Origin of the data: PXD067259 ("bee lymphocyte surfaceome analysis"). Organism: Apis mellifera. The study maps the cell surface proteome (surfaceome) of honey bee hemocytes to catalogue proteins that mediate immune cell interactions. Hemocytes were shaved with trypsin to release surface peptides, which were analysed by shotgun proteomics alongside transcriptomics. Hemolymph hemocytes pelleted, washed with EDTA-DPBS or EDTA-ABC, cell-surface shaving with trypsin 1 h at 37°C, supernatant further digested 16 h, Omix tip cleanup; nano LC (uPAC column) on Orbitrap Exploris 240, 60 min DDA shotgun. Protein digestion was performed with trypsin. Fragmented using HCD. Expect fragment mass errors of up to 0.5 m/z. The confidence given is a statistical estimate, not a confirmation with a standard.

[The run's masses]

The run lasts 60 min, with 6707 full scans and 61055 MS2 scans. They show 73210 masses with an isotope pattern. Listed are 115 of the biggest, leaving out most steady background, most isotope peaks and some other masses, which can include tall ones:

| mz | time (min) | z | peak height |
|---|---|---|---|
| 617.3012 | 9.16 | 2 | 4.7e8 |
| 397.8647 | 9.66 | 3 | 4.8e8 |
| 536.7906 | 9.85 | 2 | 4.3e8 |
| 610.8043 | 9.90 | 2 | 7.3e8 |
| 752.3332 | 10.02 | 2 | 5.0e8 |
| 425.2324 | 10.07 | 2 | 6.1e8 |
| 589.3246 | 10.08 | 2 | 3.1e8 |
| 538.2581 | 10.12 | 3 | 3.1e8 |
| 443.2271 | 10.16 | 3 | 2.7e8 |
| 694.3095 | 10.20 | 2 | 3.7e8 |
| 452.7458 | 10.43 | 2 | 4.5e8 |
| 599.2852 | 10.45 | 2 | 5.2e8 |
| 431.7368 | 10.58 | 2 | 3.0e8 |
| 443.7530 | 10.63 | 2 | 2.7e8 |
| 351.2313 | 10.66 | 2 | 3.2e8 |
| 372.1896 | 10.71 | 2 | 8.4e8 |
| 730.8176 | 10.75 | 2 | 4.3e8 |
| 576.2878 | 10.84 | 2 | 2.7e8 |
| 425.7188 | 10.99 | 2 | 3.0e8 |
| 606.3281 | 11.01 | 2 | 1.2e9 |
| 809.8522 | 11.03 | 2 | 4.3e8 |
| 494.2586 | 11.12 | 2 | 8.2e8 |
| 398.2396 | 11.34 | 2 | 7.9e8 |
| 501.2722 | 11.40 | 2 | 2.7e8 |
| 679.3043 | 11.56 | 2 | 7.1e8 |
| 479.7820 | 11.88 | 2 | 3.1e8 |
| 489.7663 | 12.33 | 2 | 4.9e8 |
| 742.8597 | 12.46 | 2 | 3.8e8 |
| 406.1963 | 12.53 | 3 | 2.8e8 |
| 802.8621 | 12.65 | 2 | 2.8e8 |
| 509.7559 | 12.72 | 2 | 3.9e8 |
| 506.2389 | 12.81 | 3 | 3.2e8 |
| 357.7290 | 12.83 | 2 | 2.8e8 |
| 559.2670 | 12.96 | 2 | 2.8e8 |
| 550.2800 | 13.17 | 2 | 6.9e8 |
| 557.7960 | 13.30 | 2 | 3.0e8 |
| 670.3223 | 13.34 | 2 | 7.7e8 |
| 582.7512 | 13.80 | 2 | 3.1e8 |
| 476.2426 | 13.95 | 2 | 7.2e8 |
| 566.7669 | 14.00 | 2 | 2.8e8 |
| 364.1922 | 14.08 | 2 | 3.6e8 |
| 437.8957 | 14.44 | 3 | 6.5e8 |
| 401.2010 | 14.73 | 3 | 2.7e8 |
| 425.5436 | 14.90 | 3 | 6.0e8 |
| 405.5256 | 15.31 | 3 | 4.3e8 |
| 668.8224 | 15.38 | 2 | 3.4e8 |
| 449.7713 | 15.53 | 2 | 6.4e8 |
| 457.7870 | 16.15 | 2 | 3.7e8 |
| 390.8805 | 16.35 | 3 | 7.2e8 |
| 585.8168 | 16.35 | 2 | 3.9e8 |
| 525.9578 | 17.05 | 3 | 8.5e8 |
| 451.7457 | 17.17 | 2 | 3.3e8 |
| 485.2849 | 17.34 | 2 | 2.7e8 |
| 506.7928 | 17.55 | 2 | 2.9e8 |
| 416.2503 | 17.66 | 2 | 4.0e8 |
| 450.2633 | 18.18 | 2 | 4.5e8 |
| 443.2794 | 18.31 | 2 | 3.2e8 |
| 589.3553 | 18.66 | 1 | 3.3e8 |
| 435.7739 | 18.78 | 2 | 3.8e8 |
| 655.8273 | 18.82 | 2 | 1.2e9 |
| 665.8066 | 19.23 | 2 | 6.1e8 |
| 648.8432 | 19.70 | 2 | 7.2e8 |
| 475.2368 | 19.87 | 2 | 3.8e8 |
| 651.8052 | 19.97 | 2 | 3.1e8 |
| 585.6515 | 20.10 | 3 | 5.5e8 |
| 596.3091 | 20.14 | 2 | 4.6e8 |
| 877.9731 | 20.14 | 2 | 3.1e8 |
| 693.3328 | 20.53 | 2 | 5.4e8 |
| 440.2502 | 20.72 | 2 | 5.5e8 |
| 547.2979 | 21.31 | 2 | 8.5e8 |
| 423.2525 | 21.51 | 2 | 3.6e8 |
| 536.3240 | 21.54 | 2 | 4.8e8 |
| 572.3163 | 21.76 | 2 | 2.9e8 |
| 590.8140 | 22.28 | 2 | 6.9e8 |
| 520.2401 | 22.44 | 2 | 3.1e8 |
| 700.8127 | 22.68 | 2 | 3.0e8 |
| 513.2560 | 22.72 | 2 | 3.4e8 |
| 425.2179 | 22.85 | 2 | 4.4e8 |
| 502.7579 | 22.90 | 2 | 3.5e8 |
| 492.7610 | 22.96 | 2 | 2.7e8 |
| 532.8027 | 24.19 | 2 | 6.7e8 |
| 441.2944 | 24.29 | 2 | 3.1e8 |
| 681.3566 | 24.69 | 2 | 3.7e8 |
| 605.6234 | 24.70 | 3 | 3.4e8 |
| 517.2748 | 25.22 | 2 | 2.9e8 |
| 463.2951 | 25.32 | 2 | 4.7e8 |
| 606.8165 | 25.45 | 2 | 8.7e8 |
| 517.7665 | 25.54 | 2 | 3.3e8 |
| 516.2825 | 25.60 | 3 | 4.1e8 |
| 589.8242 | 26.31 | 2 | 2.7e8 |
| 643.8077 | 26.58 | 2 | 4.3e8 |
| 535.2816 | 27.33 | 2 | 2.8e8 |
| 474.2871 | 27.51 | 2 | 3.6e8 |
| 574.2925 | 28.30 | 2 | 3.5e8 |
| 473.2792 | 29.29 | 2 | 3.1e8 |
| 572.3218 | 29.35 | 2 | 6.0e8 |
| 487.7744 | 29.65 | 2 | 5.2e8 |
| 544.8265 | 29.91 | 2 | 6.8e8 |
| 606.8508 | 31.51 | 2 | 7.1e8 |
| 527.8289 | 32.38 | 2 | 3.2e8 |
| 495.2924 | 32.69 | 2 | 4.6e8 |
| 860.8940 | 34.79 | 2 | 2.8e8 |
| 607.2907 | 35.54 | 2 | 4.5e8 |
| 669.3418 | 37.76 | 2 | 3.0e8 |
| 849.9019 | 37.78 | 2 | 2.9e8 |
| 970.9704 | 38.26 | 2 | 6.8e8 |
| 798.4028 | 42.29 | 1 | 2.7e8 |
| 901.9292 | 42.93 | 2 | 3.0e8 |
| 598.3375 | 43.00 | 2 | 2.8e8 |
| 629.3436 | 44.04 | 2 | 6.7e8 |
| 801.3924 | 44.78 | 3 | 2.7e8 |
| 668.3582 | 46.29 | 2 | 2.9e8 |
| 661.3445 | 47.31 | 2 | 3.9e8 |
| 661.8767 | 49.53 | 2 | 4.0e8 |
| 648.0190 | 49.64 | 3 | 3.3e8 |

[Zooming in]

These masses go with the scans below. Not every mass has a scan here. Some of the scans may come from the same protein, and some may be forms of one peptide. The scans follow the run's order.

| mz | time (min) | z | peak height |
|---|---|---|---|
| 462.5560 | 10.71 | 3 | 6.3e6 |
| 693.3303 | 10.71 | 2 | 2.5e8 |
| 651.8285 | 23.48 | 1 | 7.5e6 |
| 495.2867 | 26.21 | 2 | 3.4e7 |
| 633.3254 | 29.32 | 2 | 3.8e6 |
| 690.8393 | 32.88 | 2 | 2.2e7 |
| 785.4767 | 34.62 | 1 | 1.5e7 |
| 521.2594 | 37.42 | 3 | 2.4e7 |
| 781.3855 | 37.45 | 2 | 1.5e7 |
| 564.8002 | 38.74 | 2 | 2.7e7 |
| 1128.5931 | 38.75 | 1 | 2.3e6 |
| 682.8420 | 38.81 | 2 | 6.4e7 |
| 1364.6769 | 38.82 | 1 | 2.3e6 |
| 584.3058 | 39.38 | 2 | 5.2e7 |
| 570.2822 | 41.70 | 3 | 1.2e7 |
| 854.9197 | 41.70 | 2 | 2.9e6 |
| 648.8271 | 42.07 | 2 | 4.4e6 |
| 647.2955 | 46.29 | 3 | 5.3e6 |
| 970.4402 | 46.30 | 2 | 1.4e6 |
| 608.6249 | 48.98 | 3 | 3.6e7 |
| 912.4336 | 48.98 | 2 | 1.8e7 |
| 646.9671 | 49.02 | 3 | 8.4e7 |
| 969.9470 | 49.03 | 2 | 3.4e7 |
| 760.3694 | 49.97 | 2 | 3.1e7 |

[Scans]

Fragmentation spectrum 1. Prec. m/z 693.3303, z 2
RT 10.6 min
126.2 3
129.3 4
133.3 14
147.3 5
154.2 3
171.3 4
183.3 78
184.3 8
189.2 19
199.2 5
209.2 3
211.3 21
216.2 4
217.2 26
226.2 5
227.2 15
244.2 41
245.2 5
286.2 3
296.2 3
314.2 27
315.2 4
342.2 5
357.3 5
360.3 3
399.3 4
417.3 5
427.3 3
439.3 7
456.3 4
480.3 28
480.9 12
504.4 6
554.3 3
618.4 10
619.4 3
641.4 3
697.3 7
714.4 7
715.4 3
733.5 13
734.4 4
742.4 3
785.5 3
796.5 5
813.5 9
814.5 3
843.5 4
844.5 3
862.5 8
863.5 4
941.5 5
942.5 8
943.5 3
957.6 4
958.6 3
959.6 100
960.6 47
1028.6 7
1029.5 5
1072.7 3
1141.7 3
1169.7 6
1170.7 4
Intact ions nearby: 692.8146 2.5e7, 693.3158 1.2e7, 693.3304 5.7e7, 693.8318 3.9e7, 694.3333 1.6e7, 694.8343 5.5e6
Plausible peptides:
1. SEPIPEDNSGNVK: 99%
From: Protein disulfide-isomerase (LOC409911, A0A7M7TFL1)
Assignments: y9 = 959.6, y9 isotope = 960.6, y9++ = 480.3, b3 = 314.2, b2 = 217.2, a2 = 189.2, y7 = 733.5, y6 = 618.4, y8 = 862.5, y9-NH3 = 942.5, y11 = 1169.7, y5 = 504.4, y4 = 417.3, b2-H2O = 199.2, y1 = 147.3, y3-H2O = 342.2, y11 isotope = 1170.7, y1-H2O = 129.3, y8 isotope = 863.5, y7 isotope = 734.4, b4 = 427.3, y10 = 1072.7, y9-NH3 isotope = 943.5, b3-H2O = 296.2, a3 = 286.2, y3 = 360.3, y6 isotope = 619.4

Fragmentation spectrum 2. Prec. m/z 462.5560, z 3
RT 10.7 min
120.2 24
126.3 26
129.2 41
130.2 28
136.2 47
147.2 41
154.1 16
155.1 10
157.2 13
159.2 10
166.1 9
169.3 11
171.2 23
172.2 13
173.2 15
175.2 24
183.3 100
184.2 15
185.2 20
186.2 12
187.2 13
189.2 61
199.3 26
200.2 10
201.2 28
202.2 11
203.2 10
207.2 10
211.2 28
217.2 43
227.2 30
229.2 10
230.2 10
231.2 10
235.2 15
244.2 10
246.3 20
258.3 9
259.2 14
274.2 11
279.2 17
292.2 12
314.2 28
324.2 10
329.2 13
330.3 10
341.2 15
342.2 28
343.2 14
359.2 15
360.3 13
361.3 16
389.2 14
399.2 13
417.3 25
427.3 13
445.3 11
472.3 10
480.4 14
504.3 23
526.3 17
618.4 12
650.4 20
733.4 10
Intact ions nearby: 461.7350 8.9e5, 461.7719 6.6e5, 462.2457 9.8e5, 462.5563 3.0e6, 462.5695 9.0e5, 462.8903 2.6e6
Same neutral mass as scan 1, in a different charge state and at about the same time. Recurring here: that scan's b4, y1, y3, y4, y5, y6, y7 and y9++.
Plausible peptides:
1. SEPIPEDNSGNVK: 99%
From: Protein disulfide-isomerase (LOC409911, A0A7M7TFL1)
Assignments: a2 = 189.2, b2 = 217.2, y1 = 147.2, y1-H2O = 129.2, b3 = 314.2, y4 = 417.3, y5 = 504.3, y2 = 246.3, y9++ = 480.4, y3 = 360.3, b4 = 427.3, y6 = 618.4, y7 = 733.4

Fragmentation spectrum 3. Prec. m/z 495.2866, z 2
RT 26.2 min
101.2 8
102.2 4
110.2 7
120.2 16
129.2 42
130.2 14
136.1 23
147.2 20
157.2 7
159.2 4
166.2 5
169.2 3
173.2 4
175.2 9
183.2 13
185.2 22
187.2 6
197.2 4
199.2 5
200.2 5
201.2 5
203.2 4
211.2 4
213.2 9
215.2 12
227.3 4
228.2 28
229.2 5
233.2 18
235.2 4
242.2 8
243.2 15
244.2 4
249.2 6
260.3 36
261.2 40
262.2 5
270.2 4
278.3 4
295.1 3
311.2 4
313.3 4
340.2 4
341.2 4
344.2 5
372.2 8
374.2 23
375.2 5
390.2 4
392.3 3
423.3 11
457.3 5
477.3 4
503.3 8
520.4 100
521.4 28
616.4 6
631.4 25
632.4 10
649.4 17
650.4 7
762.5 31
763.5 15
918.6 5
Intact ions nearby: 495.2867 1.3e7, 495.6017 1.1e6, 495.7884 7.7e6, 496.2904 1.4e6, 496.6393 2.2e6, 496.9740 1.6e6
Plausible peptides:
1. AGVLEPYLK: 99%
From: Protein disulfide-isomerase (LOC409911, A0A7M7TFL1)
Assignments: y4 = 520.4, b2 or y1-H2O = 129.2, y2 = 260.3, y6 = 762.5, y4 isotope = 521.4, b3 = 228.2, y5-H2O = 631.4, imm(Y) = 136.1, y1 = 147.2, y5 = 649.4, y2-NH3 = 243.2, y6 isotope = 763.5, y3 = 423.3, y2-H2O = 242.2, y4-NH3 = 503.3, a2 = 101.2, y5 isotope = 650.4, y8 = 918.6, a3 = 200.2, a4 = 313.3, b4 = 341.2

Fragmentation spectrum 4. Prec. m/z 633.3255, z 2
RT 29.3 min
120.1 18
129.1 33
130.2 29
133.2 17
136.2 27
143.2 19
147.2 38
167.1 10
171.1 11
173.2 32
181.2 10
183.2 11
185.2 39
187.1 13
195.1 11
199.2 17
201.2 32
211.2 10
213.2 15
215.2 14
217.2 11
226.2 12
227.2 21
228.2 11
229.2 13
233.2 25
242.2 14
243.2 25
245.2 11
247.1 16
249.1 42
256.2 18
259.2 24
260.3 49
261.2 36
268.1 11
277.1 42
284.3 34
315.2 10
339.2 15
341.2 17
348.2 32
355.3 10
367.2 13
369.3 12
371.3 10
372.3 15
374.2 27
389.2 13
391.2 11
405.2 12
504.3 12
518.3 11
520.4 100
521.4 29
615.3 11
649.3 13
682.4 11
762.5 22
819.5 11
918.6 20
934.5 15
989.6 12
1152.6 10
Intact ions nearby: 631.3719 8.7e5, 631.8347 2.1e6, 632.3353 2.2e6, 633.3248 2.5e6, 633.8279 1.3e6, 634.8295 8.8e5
Against scan 3, the neutral mass is about 276.08 Da heavier. Recurring here: that scan's y1, y2, y4, y5, y6 and y8. Moved by the same mass: that scan's b3 to 504.3 (b5 here).
Plausible peptides:
1. M[+15.9949]EAGVLEPYLK: 99%
From: Protein disulfide-isomerase (LOC409911, A0A7M7TFL1)
Assignments: y4 = 520.4, y2 = 260.3, a2 = 249.1, b2 = 277.1, y1 = 147.2, y1-H2O = 129.1, b3 = 348.2, y4 isotope = 521.4, imm(Y) = 136.2, y2-NH3 = 243.2, b2-H2O = 259.2, y6 = 762.5, y8 = 918.6, a1 = 120.1, y2-H2O = 242.2, y5 = 649.3, y9 = 989.6, b4 = 405.2, b5 = 504.3

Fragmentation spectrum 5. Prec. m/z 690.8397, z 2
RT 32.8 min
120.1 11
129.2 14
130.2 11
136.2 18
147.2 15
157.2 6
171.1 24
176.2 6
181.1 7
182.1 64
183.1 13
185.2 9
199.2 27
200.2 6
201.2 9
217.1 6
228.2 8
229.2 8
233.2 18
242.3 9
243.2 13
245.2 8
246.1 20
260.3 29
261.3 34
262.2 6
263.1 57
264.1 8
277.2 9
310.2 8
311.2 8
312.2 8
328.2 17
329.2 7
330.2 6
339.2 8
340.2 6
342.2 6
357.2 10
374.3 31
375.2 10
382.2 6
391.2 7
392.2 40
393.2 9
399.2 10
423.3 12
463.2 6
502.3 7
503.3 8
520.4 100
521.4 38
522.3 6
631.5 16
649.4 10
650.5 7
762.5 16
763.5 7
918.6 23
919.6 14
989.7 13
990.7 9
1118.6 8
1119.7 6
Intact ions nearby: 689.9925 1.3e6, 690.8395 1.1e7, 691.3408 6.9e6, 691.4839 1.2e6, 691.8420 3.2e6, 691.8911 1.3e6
Relative to scan 4, the neutral mass is about 115.03 Da heavier. Shared peaks include that scan's y1, y2, y4, y5, y6, y8 and y9. Moved by the same mass: scan 4's b2 to 392.2 (b3 here), b3 to 463.2 (b4 here).
Plausible peptides:
1. DM[+15.9949]EAGVLEPYLK: 99%
From: Protein disulfide-isomerase (LOC409911, A0A7M7TFL1)
Assignments: y4 = 520.4, b2 = 263.1, b3 = 392.2, y4 isotope = 521.4, b3-H2O = 374.3, y2 = 260.3, y8 = 918.6, b2-NH3 = 246.1, imm(Y) = 136.2, y6 = 762.5, y5-H2O = 631.5, y1 = 147.2, y8 isotope = 919.6, y1-H2O = 129.2, y2-NH3 = 243.2, y9 = 989.7, y3 = 423.3, y5 = 649.4, b3-H2O isotope = 375.2, y9 isotope = 990.7, y2-H2O = 242.3, b3 isotope = 393.2, y10 = 1118.6, b2-H2O = 245.2, y6 isotope = 763.5, y10 isotope = 1119.7, b4 = 463.2

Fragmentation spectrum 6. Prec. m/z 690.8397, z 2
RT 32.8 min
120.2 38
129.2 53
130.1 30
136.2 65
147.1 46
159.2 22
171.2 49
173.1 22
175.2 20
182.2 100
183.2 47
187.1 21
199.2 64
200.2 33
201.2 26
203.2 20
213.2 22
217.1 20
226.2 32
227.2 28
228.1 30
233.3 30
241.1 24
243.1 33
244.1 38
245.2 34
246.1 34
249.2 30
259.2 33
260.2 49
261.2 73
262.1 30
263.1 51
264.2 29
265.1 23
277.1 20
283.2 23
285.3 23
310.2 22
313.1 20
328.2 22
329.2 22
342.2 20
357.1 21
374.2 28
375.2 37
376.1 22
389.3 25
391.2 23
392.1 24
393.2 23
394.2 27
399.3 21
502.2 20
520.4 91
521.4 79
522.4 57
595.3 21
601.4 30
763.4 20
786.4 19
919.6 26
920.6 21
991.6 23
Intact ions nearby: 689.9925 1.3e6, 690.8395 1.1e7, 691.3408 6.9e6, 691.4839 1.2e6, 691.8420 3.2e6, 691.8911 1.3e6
Same precursor as scan 5 and at about the same time. The peaks in common include scan 5's b2, b3, y1, y2 and y4.
Plausible peptides:
1. DM[+15.9949]EAGVLEPYLK: 90%
From: Protein disulfide-isomerase (LOC409911, A0A7M7TFL1)
Assignments: y4 = 520.4, imm(Y) = 136.2, y1-H2O = 129.2, b2 = 263.1, y2 = 260.2, y1 = 147.1, b3-H2O = 374.2, b3 = 392.1, b5-H2O = 502.2

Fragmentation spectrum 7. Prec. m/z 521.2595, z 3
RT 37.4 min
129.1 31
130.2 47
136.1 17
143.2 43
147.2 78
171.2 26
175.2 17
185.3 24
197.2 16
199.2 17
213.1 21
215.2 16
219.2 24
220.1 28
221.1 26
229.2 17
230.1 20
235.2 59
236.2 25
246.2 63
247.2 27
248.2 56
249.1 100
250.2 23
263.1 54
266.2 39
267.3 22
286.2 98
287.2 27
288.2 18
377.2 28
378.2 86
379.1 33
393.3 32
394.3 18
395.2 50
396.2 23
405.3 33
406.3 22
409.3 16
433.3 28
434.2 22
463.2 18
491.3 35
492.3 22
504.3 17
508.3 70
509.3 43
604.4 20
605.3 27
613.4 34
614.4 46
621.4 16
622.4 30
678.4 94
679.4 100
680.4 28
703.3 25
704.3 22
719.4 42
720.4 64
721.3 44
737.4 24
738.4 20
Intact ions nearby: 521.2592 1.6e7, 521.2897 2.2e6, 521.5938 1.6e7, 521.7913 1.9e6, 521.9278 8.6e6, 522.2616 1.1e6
Plausible peptides:
1. QHELNDFGIDFVK: 99%
From: Protein disulfide-isomerase (LOC409911, A0A7M7TFL1)
Assignments: y6 = 678.4, y1 = 147.2, y4 or b4 = 508.3, y2 = 246.2, b2-H2O = 248.2, b3 = 395.2, b2 = 266.2, b4-NH3 or y4-NH3 = 491.3, y3 = 393.3, y1-H2O = 129.1, b5 = 622.4, b3-H2O = 377.2, b5-NH3 = 605.3, b6 = 737.4, y5-NH3 or b5-H2O = 604.4, y2-NH3 = 229.2, y3++ = 197.2, y5 = 621.4

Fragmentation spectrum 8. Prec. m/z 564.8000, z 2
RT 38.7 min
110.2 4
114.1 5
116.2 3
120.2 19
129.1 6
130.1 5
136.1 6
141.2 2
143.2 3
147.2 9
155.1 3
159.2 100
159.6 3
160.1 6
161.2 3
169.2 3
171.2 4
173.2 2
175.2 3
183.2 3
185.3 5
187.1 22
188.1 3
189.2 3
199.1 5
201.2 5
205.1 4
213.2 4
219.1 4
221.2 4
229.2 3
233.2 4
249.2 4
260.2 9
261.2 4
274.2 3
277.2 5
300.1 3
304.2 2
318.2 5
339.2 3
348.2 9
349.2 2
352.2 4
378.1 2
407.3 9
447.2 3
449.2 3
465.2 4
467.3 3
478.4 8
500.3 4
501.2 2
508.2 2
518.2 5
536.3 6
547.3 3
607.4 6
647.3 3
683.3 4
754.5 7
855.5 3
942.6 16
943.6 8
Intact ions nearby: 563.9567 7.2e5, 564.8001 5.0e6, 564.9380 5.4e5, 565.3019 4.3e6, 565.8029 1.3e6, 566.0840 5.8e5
Plausible peptides:
1. SVSTFEAFLK: 99%
From: Protein disulfide-isomerase (LOC409911, A0A7M7TFL1)
Assignments: a2 = 159.2, b2 = 187.1, imm(F) = 120.2, y8 = 942.6, y1 = 147.2, y2 = 260.2, y3 = 407.3, y8 isotope = 943.6, y4 = 478.4, y6 = 754.5, y5 = 607.4, y1-H2O = 129.1, y7 = 855.5, b2-H2O = 169.2, b3 = 274.2

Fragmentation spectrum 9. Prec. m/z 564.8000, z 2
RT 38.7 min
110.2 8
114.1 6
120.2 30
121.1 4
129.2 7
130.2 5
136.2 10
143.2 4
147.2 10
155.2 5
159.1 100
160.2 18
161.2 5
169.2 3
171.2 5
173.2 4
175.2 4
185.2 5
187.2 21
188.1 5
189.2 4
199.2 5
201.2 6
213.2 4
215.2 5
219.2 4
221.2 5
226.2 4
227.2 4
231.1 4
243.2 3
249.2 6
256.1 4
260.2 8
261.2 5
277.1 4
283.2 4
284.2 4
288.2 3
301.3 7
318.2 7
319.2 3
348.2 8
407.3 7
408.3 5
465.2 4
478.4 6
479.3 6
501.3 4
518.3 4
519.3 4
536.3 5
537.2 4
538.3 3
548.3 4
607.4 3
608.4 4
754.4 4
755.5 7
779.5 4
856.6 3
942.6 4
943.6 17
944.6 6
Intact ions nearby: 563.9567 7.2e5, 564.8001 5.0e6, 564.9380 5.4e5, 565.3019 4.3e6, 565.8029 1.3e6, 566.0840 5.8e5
The same precursor as scan 8 and at about the same time. The peaks in common include scan 8's b2, y1, y2, y3, y4, y5, y6 and y8.
Plausible peptides:
1. SVSTFEAFLK: 99%
From: Protein disulfide-isomerase (LOC409911, A0A7M7TFL1)
Assignments: a2 = 159.1, imm(F) = 120.2, b2 = 187.2, y1 = 147.2, y2 = 260.2, y1-H2O = 129.2, y3 = 407.3, y4 = 478.4, y8 = 942.6, b3-H2O = 256.1, y6 = 754.4, b2-H2O = 169.2, y2-NH3 = 243.2, y5 = 607.4

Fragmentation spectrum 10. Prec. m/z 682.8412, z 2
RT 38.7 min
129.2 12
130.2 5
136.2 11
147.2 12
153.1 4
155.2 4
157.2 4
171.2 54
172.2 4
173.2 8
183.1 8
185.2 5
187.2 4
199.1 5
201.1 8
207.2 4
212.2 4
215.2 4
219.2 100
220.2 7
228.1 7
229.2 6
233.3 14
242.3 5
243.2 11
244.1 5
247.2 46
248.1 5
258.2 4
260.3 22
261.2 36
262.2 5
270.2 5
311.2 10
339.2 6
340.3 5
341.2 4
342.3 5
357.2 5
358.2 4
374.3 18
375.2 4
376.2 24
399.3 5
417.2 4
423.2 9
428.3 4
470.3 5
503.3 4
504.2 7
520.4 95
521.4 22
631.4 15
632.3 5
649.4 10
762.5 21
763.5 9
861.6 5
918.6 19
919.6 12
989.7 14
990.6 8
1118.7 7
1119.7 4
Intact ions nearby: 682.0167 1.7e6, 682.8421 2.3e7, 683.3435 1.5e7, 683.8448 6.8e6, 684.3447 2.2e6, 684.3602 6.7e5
Compared with scan 5, the neutral mass is about 16.00 Da lighter. The peaks in common include scan 5's y2, y3, y4, y5, y6, y8, y9 and y10. Shifted by that mass: that scan's b2 to 247.2, b3 to 376.2.
Plausible peptides:
1. DMEAGVLEPYLK: 99%
From: Protein disulfide-isomerase (LOC409911, A0A7M7TFL1)
Assignments: a2 = 219.2, y4 = 520.4, b2 = 247.2, b3 = 376.2, y2 = 260.3, y4 isotope = 521.4, y6 = 762.5, y8 = 918.6, y5-H2O = 631.4, y9 = 989.7, y8 isotope = 919.6, y1 = 147.2, y1-H2O = 129.2, imm(Y) = 136.2, y2-NH3 = 243.2, y5 = 649.4, y3 = 423.2, y6 isotope = 763.5, y9 isotope = 990.6, b5 = 504.2, y10 = 1118.7, y7 = 861.6, y2-H2O = 242.3, y4-NH3 = 503.3, y10 isotope = 1119.7

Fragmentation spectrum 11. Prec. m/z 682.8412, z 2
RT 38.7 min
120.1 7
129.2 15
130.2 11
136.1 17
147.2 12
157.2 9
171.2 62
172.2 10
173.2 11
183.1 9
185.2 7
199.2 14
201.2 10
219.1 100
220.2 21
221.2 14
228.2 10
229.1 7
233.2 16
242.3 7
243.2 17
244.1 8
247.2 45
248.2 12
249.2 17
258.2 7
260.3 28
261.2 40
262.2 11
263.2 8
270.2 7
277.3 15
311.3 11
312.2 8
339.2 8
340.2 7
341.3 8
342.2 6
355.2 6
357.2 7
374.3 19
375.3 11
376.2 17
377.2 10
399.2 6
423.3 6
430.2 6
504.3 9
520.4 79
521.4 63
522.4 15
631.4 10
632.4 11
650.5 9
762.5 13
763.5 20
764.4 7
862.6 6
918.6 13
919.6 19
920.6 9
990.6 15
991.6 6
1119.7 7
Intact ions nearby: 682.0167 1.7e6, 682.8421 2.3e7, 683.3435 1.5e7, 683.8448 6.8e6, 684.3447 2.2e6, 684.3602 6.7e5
The same precursor as scan 10 and at about the same time. Shared peaks include scan 10's b3, b5, y1, y2, y3, y4, y6 and y8.
Plausible peptides:
1. DMEAGVLEPYLK: 99%
From: Protein disulfide-isomerase (LOC409911, A0A7M7TFL1)
Assignments: a2 = 219.1, y4 = 520.4, b2 = 247.2, y2 = 260.3, b3 = 376.2, y2-NH3 = 243.2, imm(Y) = 136.1, y1-H2O = 129.2, y6 = 762.5, y8 = 918.6, y1 = 147.2, y5-NH3 = 632.4, y5-H2O = 631.4, b5 = 504.3, y2-H2O = 242.3, y3 = 423.3, b4-NH3 = 430.2

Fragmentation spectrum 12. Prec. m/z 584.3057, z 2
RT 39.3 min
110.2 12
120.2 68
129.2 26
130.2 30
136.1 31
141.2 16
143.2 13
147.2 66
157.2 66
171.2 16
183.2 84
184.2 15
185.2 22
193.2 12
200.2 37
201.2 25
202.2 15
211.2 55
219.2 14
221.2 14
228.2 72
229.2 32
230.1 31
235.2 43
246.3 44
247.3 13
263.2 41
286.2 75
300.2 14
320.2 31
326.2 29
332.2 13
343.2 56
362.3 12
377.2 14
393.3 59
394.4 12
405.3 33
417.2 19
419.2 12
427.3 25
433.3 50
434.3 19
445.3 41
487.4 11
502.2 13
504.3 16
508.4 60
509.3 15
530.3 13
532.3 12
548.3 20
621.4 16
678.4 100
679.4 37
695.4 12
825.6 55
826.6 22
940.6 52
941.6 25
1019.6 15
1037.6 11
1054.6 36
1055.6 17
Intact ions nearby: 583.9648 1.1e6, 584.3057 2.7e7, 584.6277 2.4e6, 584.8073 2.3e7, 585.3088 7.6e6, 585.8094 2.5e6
Relative to scan 7, this peptide measures about 394.16 Da lighter. Shared peaks include scan 7's y1, y2, y3, y5 and y6. Moved by the same mass: that scan's b5 to 228.2 (b2 here), b6 to 343.2 (b3 here).
Plausible peptides:
1. LNDFGIDFVK: 99%
From: Protein disulfide-isomerase (LOC409911, A0A7M7TFL1)
Assignments: y6 = 678.4, b2 = 228.2, imm(F) = 120.2, y1 = 147.2, y4 = 508.4, y3 = 393.3, b3 = 343.2, y7 = 825.6, b2-NH3 = 211.2, y8 = 940.6, y2 = 246.3, y6 isotope = 679.4, a2 = 200.2, y9 = 1054.6, y1-NH3 = 130.2, b3-NH3 = 326.2, y1-H2O = 129.2, y8 isotope = 941.6, y7 isotope = 826.6, y9 isotope = 1055.6, y5 = 621.4, y4 isotope = 509.3, b5-NH3 = 530.3, y3 isotope = 394.4, y9-NH3 = 1037.6

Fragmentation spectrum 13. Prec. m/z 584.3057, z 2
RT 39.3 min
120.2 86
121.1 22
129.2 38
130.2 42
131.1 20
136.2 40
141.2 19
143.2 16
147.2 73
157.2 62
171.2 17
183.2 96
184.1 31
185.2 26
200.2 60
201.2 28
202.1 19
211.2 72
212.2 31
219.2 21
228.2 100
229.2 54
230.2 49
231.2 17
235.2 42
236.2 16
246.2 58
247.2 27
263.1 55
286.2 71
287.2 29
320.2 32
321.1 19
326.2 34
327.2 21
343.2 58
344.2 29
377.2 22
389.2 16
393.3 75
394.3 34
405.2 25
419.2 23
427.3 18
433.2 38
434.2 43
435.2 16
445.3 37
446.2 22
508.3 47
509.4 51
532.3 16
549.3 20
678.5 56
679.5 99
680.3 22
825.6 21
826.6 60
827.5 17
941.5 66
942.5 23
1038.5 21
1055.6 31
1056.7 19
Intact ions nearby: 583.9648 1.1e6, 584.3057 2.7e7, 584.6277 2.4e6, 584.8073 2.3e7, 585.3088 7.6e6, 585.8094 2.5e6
The same precursor as scan 12 and at about the same time. The peaks in common include scan 12's b2, b3, y1, y2, y3, y4, y6 and y7.
Plausible peptides:
1. LNDFGIDFVK: 99%
From: Protein disulfide-isomerase (LOC409911, A0A7M7TFL1)
Assignments: b2 = 228.2, imm(F) = 120.2, y3 = 393.3, y1 = 147.2, b2-NH3 = 211.2, a2 = 200.2, y2 = 246.2, b3 = 343.2, y6 = 678.5, y4 = 508.3, y1-H2O = 129.2, b3-NH3 = 326.2, y7 = 825.6

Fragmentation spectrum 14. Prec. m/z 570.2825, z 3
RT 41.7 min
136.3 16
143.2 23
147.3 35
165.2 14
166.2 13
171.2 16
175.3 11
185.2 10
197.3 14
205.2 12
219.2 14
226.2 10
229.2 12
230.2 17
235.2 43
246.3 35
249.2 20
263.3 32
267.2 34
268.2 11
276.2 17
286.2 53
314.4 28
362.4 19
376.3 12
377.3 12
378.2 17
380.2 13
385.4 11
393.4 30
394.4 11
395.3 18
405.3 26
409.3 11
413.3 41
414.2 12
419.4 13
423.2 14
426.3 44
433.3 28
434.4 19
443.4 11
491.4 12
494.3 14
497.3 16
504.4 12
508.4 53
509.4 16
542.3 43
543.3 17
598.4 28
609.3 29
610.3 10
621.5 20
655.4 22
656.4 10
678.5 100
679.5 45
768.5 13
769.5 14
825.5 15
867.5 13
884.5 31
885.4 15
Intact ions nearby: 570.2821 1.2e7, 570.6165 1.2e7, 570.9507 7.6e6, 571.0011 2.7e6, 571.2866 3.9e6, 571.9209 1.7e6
Compared with scan 7, the neutral mass is about 147.07 Da heavier. The peaks in common include that scan's y1, y2, y3, y3++, y5 and y6. Shifted by that mass: scan 7's b3 to 542.3 (b4 here), b5 to 769.5 (b6 here), b6 to 884.5 (b7 here).
Plausible peptides:
1. FQHELNDFGIDFVK: 99%
From: Protein disulfide-isomerase (LOC409911, A0A7M7TFL1)
Assignments: y6 = 678.5, y4 = 508.4, y6 isotope = 679.5, b4 = 542.3, b3 or y7++ = 413.3, y1 = 147.3, y2 = 246.3, b7 = 884.5, y3 = 393.4, b5 = 655.4, y5 = 621.5, b3-H2O = 395.3, b2 = 276.2, b4 isotope = 543.3, y4 isotope = 509.4, b7 isotope = 885.4, y7 = 825.5, b6 = 769.5, y3++ = 197.3, y2-NH3 = 229.2, y4-NH3 = 491.4, y3 isotope = 394.4, b6++ or a3 = 385.4, b5 isotope = 656.4

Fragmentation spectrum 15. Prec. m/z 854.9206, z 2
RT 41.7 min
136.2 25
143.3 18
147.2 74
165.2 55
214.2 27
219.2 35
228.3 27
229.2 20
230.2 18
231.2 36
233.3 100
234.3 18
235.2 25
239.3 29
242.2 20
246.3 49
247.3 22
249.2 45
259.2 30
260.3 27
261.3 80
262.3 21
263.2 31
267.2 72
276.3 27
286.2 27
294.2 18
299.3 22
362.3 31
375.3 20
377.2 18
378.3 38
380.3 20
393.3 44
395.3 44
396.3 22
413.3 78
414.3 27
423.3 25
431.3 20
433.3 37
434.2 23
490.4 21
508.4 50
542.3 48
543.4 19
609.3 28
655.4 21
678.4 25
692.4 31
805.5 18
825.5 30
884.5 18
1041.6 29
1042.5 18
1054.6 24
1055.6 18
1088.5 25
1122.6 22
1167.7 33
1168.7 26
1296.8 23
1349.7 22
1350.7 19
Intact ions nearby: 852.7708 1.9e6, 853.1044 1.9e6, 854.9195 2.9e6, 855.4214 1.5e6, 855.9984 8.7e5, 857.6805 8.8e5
The same neutral mass as scan 14, at another charge and at about the same time. Shared peaks include that scan's b5, b7, y1, y2, y3, y4, y6 and y7.
Plausible peptides:
1. FQHELNDFGIDFVK: 99%
From: Protein disulfide-isomerase (LOC409911, A0A7M7TFL1)
Assignments: b3 = 413.3, y1 = 147.2, y4 = 508.4, y2 = 246.3, b4 = 542.3, b3-H2O = 395.3, y3 = 393.3, y10 = 1167.7, b2-NH3 = 259.2, y7 = 825.5, y2-H2O = 228.3, b3 isotope = 414.3, b2 = 276.3, y10 isotope = 1168.7, y6 = 678.4, b9 = 1088.5, y9 = 1054.6, y11 = 1296.8, y4-H2O = 490.4, b5 = 655.4, y3-H2O = 375.3, b4 isotope = 543.4, b7 = 884.5, y9 isotope = 1055.6

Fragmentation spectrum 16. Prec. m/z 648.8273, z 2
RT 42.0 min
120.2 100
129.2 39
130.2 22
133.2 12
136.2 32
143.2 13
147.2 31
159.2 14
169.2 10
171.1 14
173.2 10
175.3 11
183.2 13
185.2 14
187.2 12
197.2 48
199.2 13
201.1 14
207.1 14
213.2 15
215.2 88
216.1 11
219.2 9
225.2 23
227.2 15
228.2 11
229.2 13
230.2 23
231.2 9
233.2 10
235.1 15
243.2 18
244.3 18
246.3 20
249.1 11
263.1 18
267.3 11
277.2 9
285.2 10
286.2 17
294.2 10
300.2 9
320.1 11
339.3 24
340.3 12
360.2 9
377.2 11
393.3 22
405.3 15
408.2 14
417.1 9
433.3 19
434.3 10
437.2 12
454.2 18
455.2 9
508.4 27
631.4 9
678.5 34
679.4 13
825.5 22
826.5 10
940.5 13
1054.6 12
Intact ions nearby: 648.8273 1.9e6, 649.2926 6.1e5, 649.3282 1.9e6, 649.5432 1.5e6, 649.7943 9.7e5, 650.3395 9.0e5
Compared with scan 12, this peptide measures about 129.04 Da heavier. The peaks in common include that scan's y1, y2, y3, y4, y6, y7, y8 and y9.
Plausible peptides:
1. ELNDFGIDFVK: 99%
From: Protein disulfide-isomerase (LOC409911, A0A7M7TFL1)
Assignments: imm(F) = 120.2, a2 = 215.2, y1-H2O = 129.2, y6 = 678.5, y1 = 147.2, y4 = 508.4, b3-H2O = 339.3, b2-H2O = 225.2, y7 = 825.5, y3 = 393.3, y2 = 246.3, b2 = 243.2, b4-H2O = 454.2, y6 isotope = 679.4, y8 = 940.5, y9 = 1054.6, y7 isotope = 826.5

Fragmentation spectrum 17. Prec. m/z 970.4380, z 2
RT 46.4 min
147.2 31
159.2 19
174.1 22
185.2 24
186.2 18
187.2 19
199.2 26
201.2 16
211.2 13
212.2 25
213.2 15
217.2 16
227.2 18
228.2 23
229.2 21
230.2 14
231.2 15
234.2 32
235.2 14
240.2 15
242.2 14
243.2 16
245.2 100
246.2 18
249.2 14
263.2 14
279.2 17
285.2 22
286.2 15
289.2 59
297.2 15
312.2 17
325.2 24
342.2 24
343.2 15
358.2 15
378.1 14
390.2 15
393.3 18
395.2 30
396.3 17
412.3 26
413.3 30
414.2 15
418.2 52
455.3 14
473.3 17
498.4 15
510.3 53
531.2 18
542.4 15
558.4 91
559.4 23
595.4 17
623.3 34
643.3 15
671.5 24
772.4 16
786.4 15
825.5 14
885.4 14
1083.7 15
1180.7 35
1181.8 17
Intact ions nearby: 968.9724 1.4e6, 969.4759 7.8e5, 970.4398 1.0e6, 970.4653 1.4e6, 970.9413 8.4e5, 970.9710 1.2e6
Against scan 15, this peptide measures about 231.03 Da heavier. Recurring here: that scan's y1, y3 and y7.
Plausible peptides:
1. DDFQHELN[+0.9840]DFGIDFVK: 90%
From: Protein disulfide-isomerase (LOC409911, A0A7M7TFL1)
Assignments: b9++ = 558.4, y1 = 147.2, y2-H2O = 228.2, y3 = 393.3, b6 = 772.4, b5 = 643.3, b2 = 231.2, b3 = 378.1, b7 = 885.4, y7 = 825.5

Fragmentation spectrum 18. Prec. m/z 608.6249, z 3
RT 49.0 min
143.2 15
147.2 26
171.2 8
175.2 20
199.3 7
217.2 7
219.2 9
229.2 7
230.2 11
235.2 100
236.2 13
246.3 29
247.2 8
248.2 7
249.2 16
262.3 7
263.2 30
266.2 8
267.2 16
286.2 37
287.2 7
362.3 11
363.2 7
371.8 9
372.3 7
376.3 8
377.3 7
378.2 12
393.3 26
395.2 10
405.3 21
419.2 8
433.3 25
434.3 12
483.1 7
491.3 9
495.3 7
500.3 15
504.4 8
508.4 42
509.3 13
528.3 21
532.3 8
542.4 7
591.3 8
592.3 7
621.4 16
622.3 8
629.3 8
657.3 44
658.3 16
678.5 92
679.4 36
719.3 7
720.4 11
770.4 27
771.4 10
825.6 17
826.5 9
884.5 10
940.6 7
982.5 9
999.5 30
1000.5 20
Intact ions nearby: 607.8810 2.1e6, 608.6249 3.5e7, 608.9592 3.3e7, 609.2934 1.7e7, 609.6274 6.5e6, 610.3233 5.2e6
Compared with scan 15, the neutral mass is about 115.03 Da heavier. Recurring here: scan 15's y1, y2, y3, y4, y6 and y7. Moved by the same mass: that scan's b3 to 528.3 (b4 here), b4 to 657.3 (b5 here), b5 to 770.4 (b6 here), b7 to 999.5 (b8 here).
Plausible peptides:
1. DFQHELNDFGIDFVK: 99%
From: Protein disulfide-isomerase (LOC409911, A0A7M7TFL1)
Assignments: a2 = 235.2, y6 = 678.5, b5 = 657.3, y4 = 508.4, y6 isotope = 679.4, b2 = 263.2, b8 = 999.5, y2 = 246.3, b6 = 770.4, y3 = 393.3, y1 = 147.2, b4 = 528.3, b8 isotope = 1000.5, y7 = 825.6, y5 = 621.4, b5 isotope = 658.3, b8++ or a4 = 500.3, y4 isotope = 509.3, b7 = 884.5, b6 isotope = 771.4, y7 isotope = 826.5, b8-NH3 = 982.5, y4-NH3 or b8-H2O++ = 491.3, y5 isotope = 622.3, y3-NH3 = 376.3, a5 = 629.3, y2-NH3 = 229.2, y8 = 940.6

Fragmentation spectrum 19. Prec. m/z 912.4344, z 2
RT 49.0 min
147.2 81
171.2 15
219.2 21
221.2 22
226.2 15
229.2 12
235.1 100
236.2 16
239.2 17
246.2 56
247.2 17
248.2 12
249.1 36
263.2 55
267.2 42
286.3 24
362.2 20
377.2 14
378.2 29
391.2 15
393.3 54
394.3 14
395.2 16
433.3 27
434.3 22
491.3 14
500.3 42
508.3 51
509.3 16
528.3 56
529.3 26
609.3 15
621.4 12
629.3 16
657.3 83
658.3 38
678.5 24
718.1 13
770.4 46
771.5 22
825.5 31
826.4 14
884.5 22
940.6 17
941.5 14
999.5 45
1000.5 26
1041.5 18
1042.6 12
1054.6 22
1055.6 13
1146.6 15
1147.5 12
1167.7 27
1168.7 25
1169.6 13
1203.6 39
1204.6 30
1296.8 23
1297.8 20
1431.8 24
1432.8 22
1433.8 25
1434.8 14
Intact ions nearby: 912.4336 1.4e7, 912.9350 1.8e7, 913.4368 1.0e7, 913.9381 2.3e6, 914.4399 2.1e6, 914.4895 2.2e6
Same neutral mass as scan 18, in a different charge state and at about the same time. Shared peaks include scan 18's y1, y2, y3, y4, y5, y6, y7 and y8.
Plausible peptides:
1. DFQHELNDFGIDFVK: 99%
From: Protein disulfide-isomerase (LOC409911, A0A7M7TFL1)
Assignments: a2 = 235.1, b5 = 657.3, y1 = 147.2, y2 = 246.2, b4 = 528.3, b2 = 263.2, y3 = 393.3, y4 = 508.3, b6 = 770.4, b8 = 999.5, a4 or b8++ = 500.3, b10 = 1203.6, b5 isotope = 658.3, y7 = 825.5, b10 isotope = 1204.6, y10 = 1167.7, b8 isotope = 1000.5, b4 isotope = 529.3, y12 = 1433.8, y6 = 678.5, b12 = 1431.8, y11 = 1296.8, b6 isotope = 771.5, b7 = 884.5, y9 = 1054.6, b12 isotope = 1432.8, y11 isotope = 1297.8, y8 = 940.6, a5 = 629.3, y4 isotope = 509.3, b3 = 391.2, b9 = 1146.6, y12 isotope = 1434.8, y3 isotope = 394.3, y7 isotope = 826.4, y4-NH3 = 491.3, y9 isotope = 1055.6, y2-NH3 = 229.2, y5 = 621.4, b9 isotope = 1147.5

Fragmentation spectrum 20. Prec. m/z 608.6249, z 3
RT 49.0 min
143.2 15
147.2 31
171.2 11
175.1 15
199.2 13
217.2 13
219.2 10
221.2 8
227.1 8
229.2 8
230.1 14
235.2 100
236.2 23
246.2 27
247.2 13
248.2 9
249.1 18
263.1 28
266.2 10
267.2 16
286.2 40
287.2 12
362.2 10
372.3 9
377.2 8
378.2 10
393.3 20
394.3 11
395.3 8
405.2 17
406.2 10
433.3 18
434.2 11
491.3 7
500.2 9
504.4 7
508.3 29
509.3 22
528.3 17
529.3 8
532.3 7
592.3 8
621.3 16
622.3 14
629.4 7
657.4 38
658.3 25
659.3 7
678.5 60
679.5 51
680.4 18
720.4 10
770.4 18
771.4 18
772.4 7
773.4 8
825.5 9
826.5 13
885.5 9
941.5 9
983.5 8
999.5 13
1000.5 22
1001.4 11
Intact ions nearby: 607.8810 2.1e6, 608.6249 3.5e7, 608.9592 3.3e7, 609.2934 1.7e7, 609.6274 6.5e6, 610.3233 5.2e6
The same precursor as scan 18 and at about the same time. Shared peaks include that scan's b8, y1, y2, y3, y4, y5, y6 and y7.
Plausible peptides:
1. DFQHELNDFGIDFVK: 99%
From: Protein disulfide-isomerase (LOC409911, A0A7M7TFL1)
Assignments: a2 = 235.2, y6 = 678.5, b5 = 657.4, y1 = 147.2, y4 = 508.3, b2 = 263.1, y2 = 246.2, y3 = 393.3, b6 = 770.4, b4 = 528.3, y5 = 621.3, b8 = 999.5, y7 = 825.5, b8++ or a4 = 500.2, b4 isotope = 529.3, y2-NH3 = 229.2, a5 = 629.4

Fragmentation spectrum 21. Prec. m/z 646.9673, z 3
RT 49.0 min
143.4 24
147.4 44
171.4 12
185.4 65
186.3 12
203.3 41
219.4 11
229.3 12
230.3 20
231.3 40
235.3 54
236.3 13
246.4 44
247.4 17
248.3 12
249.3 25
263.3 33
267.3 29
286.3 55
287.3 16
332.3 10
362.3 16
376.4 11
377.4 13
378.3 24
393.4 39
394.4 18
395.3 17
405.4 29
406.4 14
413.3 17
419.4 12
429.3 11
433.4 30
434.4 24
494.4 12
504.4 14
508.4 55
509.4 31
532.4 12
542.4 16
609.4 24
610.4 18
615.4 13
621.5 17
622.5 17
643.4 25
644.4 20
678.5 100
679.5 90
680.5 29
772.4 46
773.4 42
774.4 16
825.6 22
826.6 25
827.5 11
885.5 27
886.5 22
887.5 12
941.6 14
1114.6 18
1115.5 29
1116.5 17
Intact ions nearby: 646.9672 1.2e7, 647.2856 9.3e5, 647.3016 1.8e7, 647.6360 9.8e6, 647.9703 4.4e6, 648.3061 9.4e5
Against scan 17, this peptide measures about 0.98 Da lighter. Shared peaks include scan 17's b2, b3, b5, b6, b7, y1, y3 and y7.
Plausible peptides:
1. DDFQHELNDFGIDFVK: 99%
From: Protein disulfide-isomerase (LOC409911, A0A7M7TFL1)
Assignments: y6 = 678.5, y4 = 508.4, b6 = 772.4, y1 = 147.4, y2 = 246.4, a2 = 203.3, b2 = 231.3, y3 = 393.4, b7 = 885.5, b5 = 643.4, b3 = 378.3, y7 = 825.6, b9 = 1114.6, y5 = 621.5, y7++ = 413.3, a5 = 615.4, y2-NH3 = 229.3, y3-NH3 = 376.4

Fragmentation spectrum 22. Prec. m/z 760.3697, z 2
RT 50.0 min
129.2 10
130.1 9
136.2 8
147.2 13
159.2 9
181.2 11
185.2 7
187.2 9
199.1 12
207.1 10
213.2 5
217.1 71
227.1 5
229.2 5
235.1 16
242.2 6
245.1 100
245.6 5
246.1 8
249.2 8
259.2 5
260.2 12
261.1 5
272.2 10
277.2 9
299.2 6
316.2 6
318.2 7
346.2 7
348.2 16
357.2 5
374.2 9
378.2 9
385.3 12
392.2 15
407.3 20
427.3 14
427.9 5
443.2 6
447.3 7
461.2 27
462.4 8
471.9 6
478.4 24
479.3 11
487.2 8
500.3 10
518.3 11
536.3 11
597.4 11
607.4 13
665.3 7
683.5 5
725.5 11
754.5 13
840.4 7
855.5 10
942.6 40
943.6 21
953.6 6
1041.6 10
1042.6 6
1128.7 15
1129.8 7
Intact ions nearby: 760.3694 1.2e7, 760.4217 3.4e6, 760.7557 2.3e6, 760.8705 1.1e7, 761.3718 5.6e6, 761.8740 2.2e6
Relative to scan 8, the neutral mass is about 391.14 Da heavier. Recurring here: that scan's y1, y2, y3, y4, y5, y6, y7 and y8. Moved by the same mass: that scan's b3 to 665.3 (b6 here).
Plausible peptides:
1. DEFSVSTFEAFLK: 99%
From: Protein disulfide-isomerase (LOC409911, A0A7M7TFL1)
Assignments: b2 = 245.1, a2 = 217.1, y8 = 942.6, b4-H2O = 461.2, y4 = 478.4, y8 isotope = 943.6, y3 = 407.3, b3 = 392.2, y10 = 1128.7, y5 = 607.4, y1 = 147.2, y6 = 754.5, y2 = 260.2, b4 = 479.3, y1-H2O = 129.2, y7 = 855.5, y9 = 1041.6, b3-H2O = 374.2, b4-H2O isotope = 462.4, y10 isotope = 1129.8, b6 = 665.3, y8++ = 471.9, y2-H2O = 242.2, b2-H2O = 227.1

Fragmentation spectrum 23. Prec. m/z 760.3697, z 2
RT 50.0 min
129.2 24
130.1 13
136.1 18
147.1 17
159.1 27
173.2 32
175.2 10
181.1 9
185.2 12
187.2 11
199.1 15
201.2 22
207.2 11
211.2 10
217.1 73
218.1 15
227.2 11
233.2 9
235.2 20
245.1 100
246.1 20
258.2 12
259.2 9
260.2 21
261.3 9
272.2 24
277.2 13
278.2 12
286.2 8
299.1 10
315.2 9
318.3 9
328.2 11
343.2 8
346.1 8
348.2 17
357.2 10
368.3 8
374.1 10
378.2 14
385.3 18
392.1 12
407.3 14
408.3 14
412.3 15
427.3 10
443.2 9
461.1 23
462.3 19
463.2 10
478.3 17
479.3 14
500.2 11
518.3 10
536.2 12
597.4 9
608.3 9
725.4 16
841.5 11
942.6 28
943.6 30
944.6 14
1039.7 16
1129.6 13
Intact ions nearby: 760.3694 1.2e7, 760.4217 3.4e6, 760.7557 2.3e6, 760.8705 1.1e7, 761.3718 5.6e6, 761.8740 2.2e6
Same precursor as scan 22 and at about the same time. Recurring here: that scan's b2, b3, y1, y2, y3, y4 and y8.
Plausible peptides:
1. DEFSVSTFEAFLK: 99%
From: Protein disulfide-isomerase (LOC409911, A0A7M7TFL1)
Assignments: b2 = 245.1, a2 = 217.1, y8 = 942.6, y1-H2O = 129.2, b4-H2O = 461.1, y2 = 260.2, y4 = 478.3, y1 = 147.1, y3 = 407.3, b3 = 392.1, b3-H2O = 374.1

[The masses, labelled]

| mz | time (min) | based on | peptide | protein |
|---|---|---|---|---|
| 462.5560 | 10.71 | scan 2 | SEPIPEDNSGNVK | Protein disulfide-isomerase (A0A7M7TFL1) |
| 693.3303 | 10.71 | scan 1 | SEPIPEDNSGNVK | Protein disulfide-isomerase (A0A7M7TFL1) |
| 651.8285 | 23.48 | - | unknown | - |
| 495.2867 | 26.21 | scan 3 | AGVLEPYLK | Protein disulfide-isomerase (A0A7M7TFL1) |
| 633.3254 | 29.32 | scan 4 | M[+15.9949]EAGVLEPYLK | Protein disulfide-isomerase (A0A7M7TFL1) |
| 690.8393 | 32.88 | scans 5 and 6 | DM[+15.9949]EAGVLEPYLK | Protein disulfide-isomerase (A0A7M7TFL1) |
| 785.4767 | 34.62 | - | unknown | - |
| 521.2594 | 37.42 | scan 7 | QHELNDFGIDFVK | Protein disulfide-isomerase (A0A7M7TFL1) |
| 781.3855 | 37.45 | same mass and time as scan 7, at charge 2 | QHELNDFGIDFVK | Protein disulfide-isomerase (A0A7M7TFL1) |
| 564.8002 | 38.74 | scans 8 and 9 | SVSTFEAFLK | Protein disulfide-isomerase (A0A7M7TFL1) |
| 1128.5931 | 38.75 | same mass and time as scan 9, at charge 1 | SVSTFEAFLK | Protein disulfide-isomerase (A0A7M7TFL1) |
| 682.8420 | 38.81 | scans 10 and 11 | DMEAGVLEPYLK | Protein disulfide-isomerase (A0A7M7TFL1) |
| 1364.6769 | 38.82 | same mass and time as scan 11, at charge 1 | DMEAGVLEPYLK | Protein disulfide-isomerase (A0A7M7TFL1) |
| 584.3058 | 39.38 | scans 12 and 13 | LNDFGIDFVK | Protein disulfide-isomerase (A0A7M7TFL1) |
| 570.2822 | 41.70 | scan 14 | FQHELNDFGIDFVK | Protein disulfide-isomerase (A0A7M7TFL1) |
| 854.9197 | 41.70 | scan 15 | FQHELNDFGIDFVK | Protein disulfide-isomerase (A0A7M7TFL1) |
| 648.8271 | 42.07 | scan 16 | ELNDFGIDFVK | Protein disulfide-isomerase (A0A7M7TFL1) |
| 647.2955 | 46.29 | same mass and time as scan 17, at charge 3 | DDFQHELN[+0.9840]DFGIDFVK | Protein disulfide-isomerase (A0A7M7TFL1) |
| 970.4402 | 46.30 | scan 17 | DDFQHELN[+0.9840]DFGIDFVK | Protein disulfide-isomerase (A0A7M7TFL1) |
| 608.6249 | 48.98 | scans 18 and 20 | DFQHELNDFGIDFVK | Protein disulfide-isomerase (A0A7M7TFL1) |
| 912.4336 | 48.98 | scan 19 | DFQHELNDFGIDFVK | Protein disulfide-isomerase (A0A7M7TFL1) |
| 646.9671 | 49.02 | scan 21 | DDFQHELNDFGIDFVK | Protein disulfide-isomerase (A0A7M7TFL1) |
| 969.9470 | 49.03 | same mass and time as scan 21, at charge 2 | DDFQHELNDFGIDFVK | Protein disulfide-isomerase (A0A7M7TFL1) |
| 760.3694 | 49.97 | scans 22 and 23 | DEFSVSTFEAFLK | Protein disulfide-isomerase (A0A7M7TFL1) |

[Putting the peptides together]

- Scans 1, 2, 3, 4, 5, 6, 7, 8, 9, 10, 11, 12, 13, 14, 15, 16, 17, 18, 19, 20, 21, 22 and 23: 12 peptides of Protein disulfide-isomerase (LOC409911, A0A7M7TFL1). These scans cover residues 293-308 and 328-365 of its 490 residues.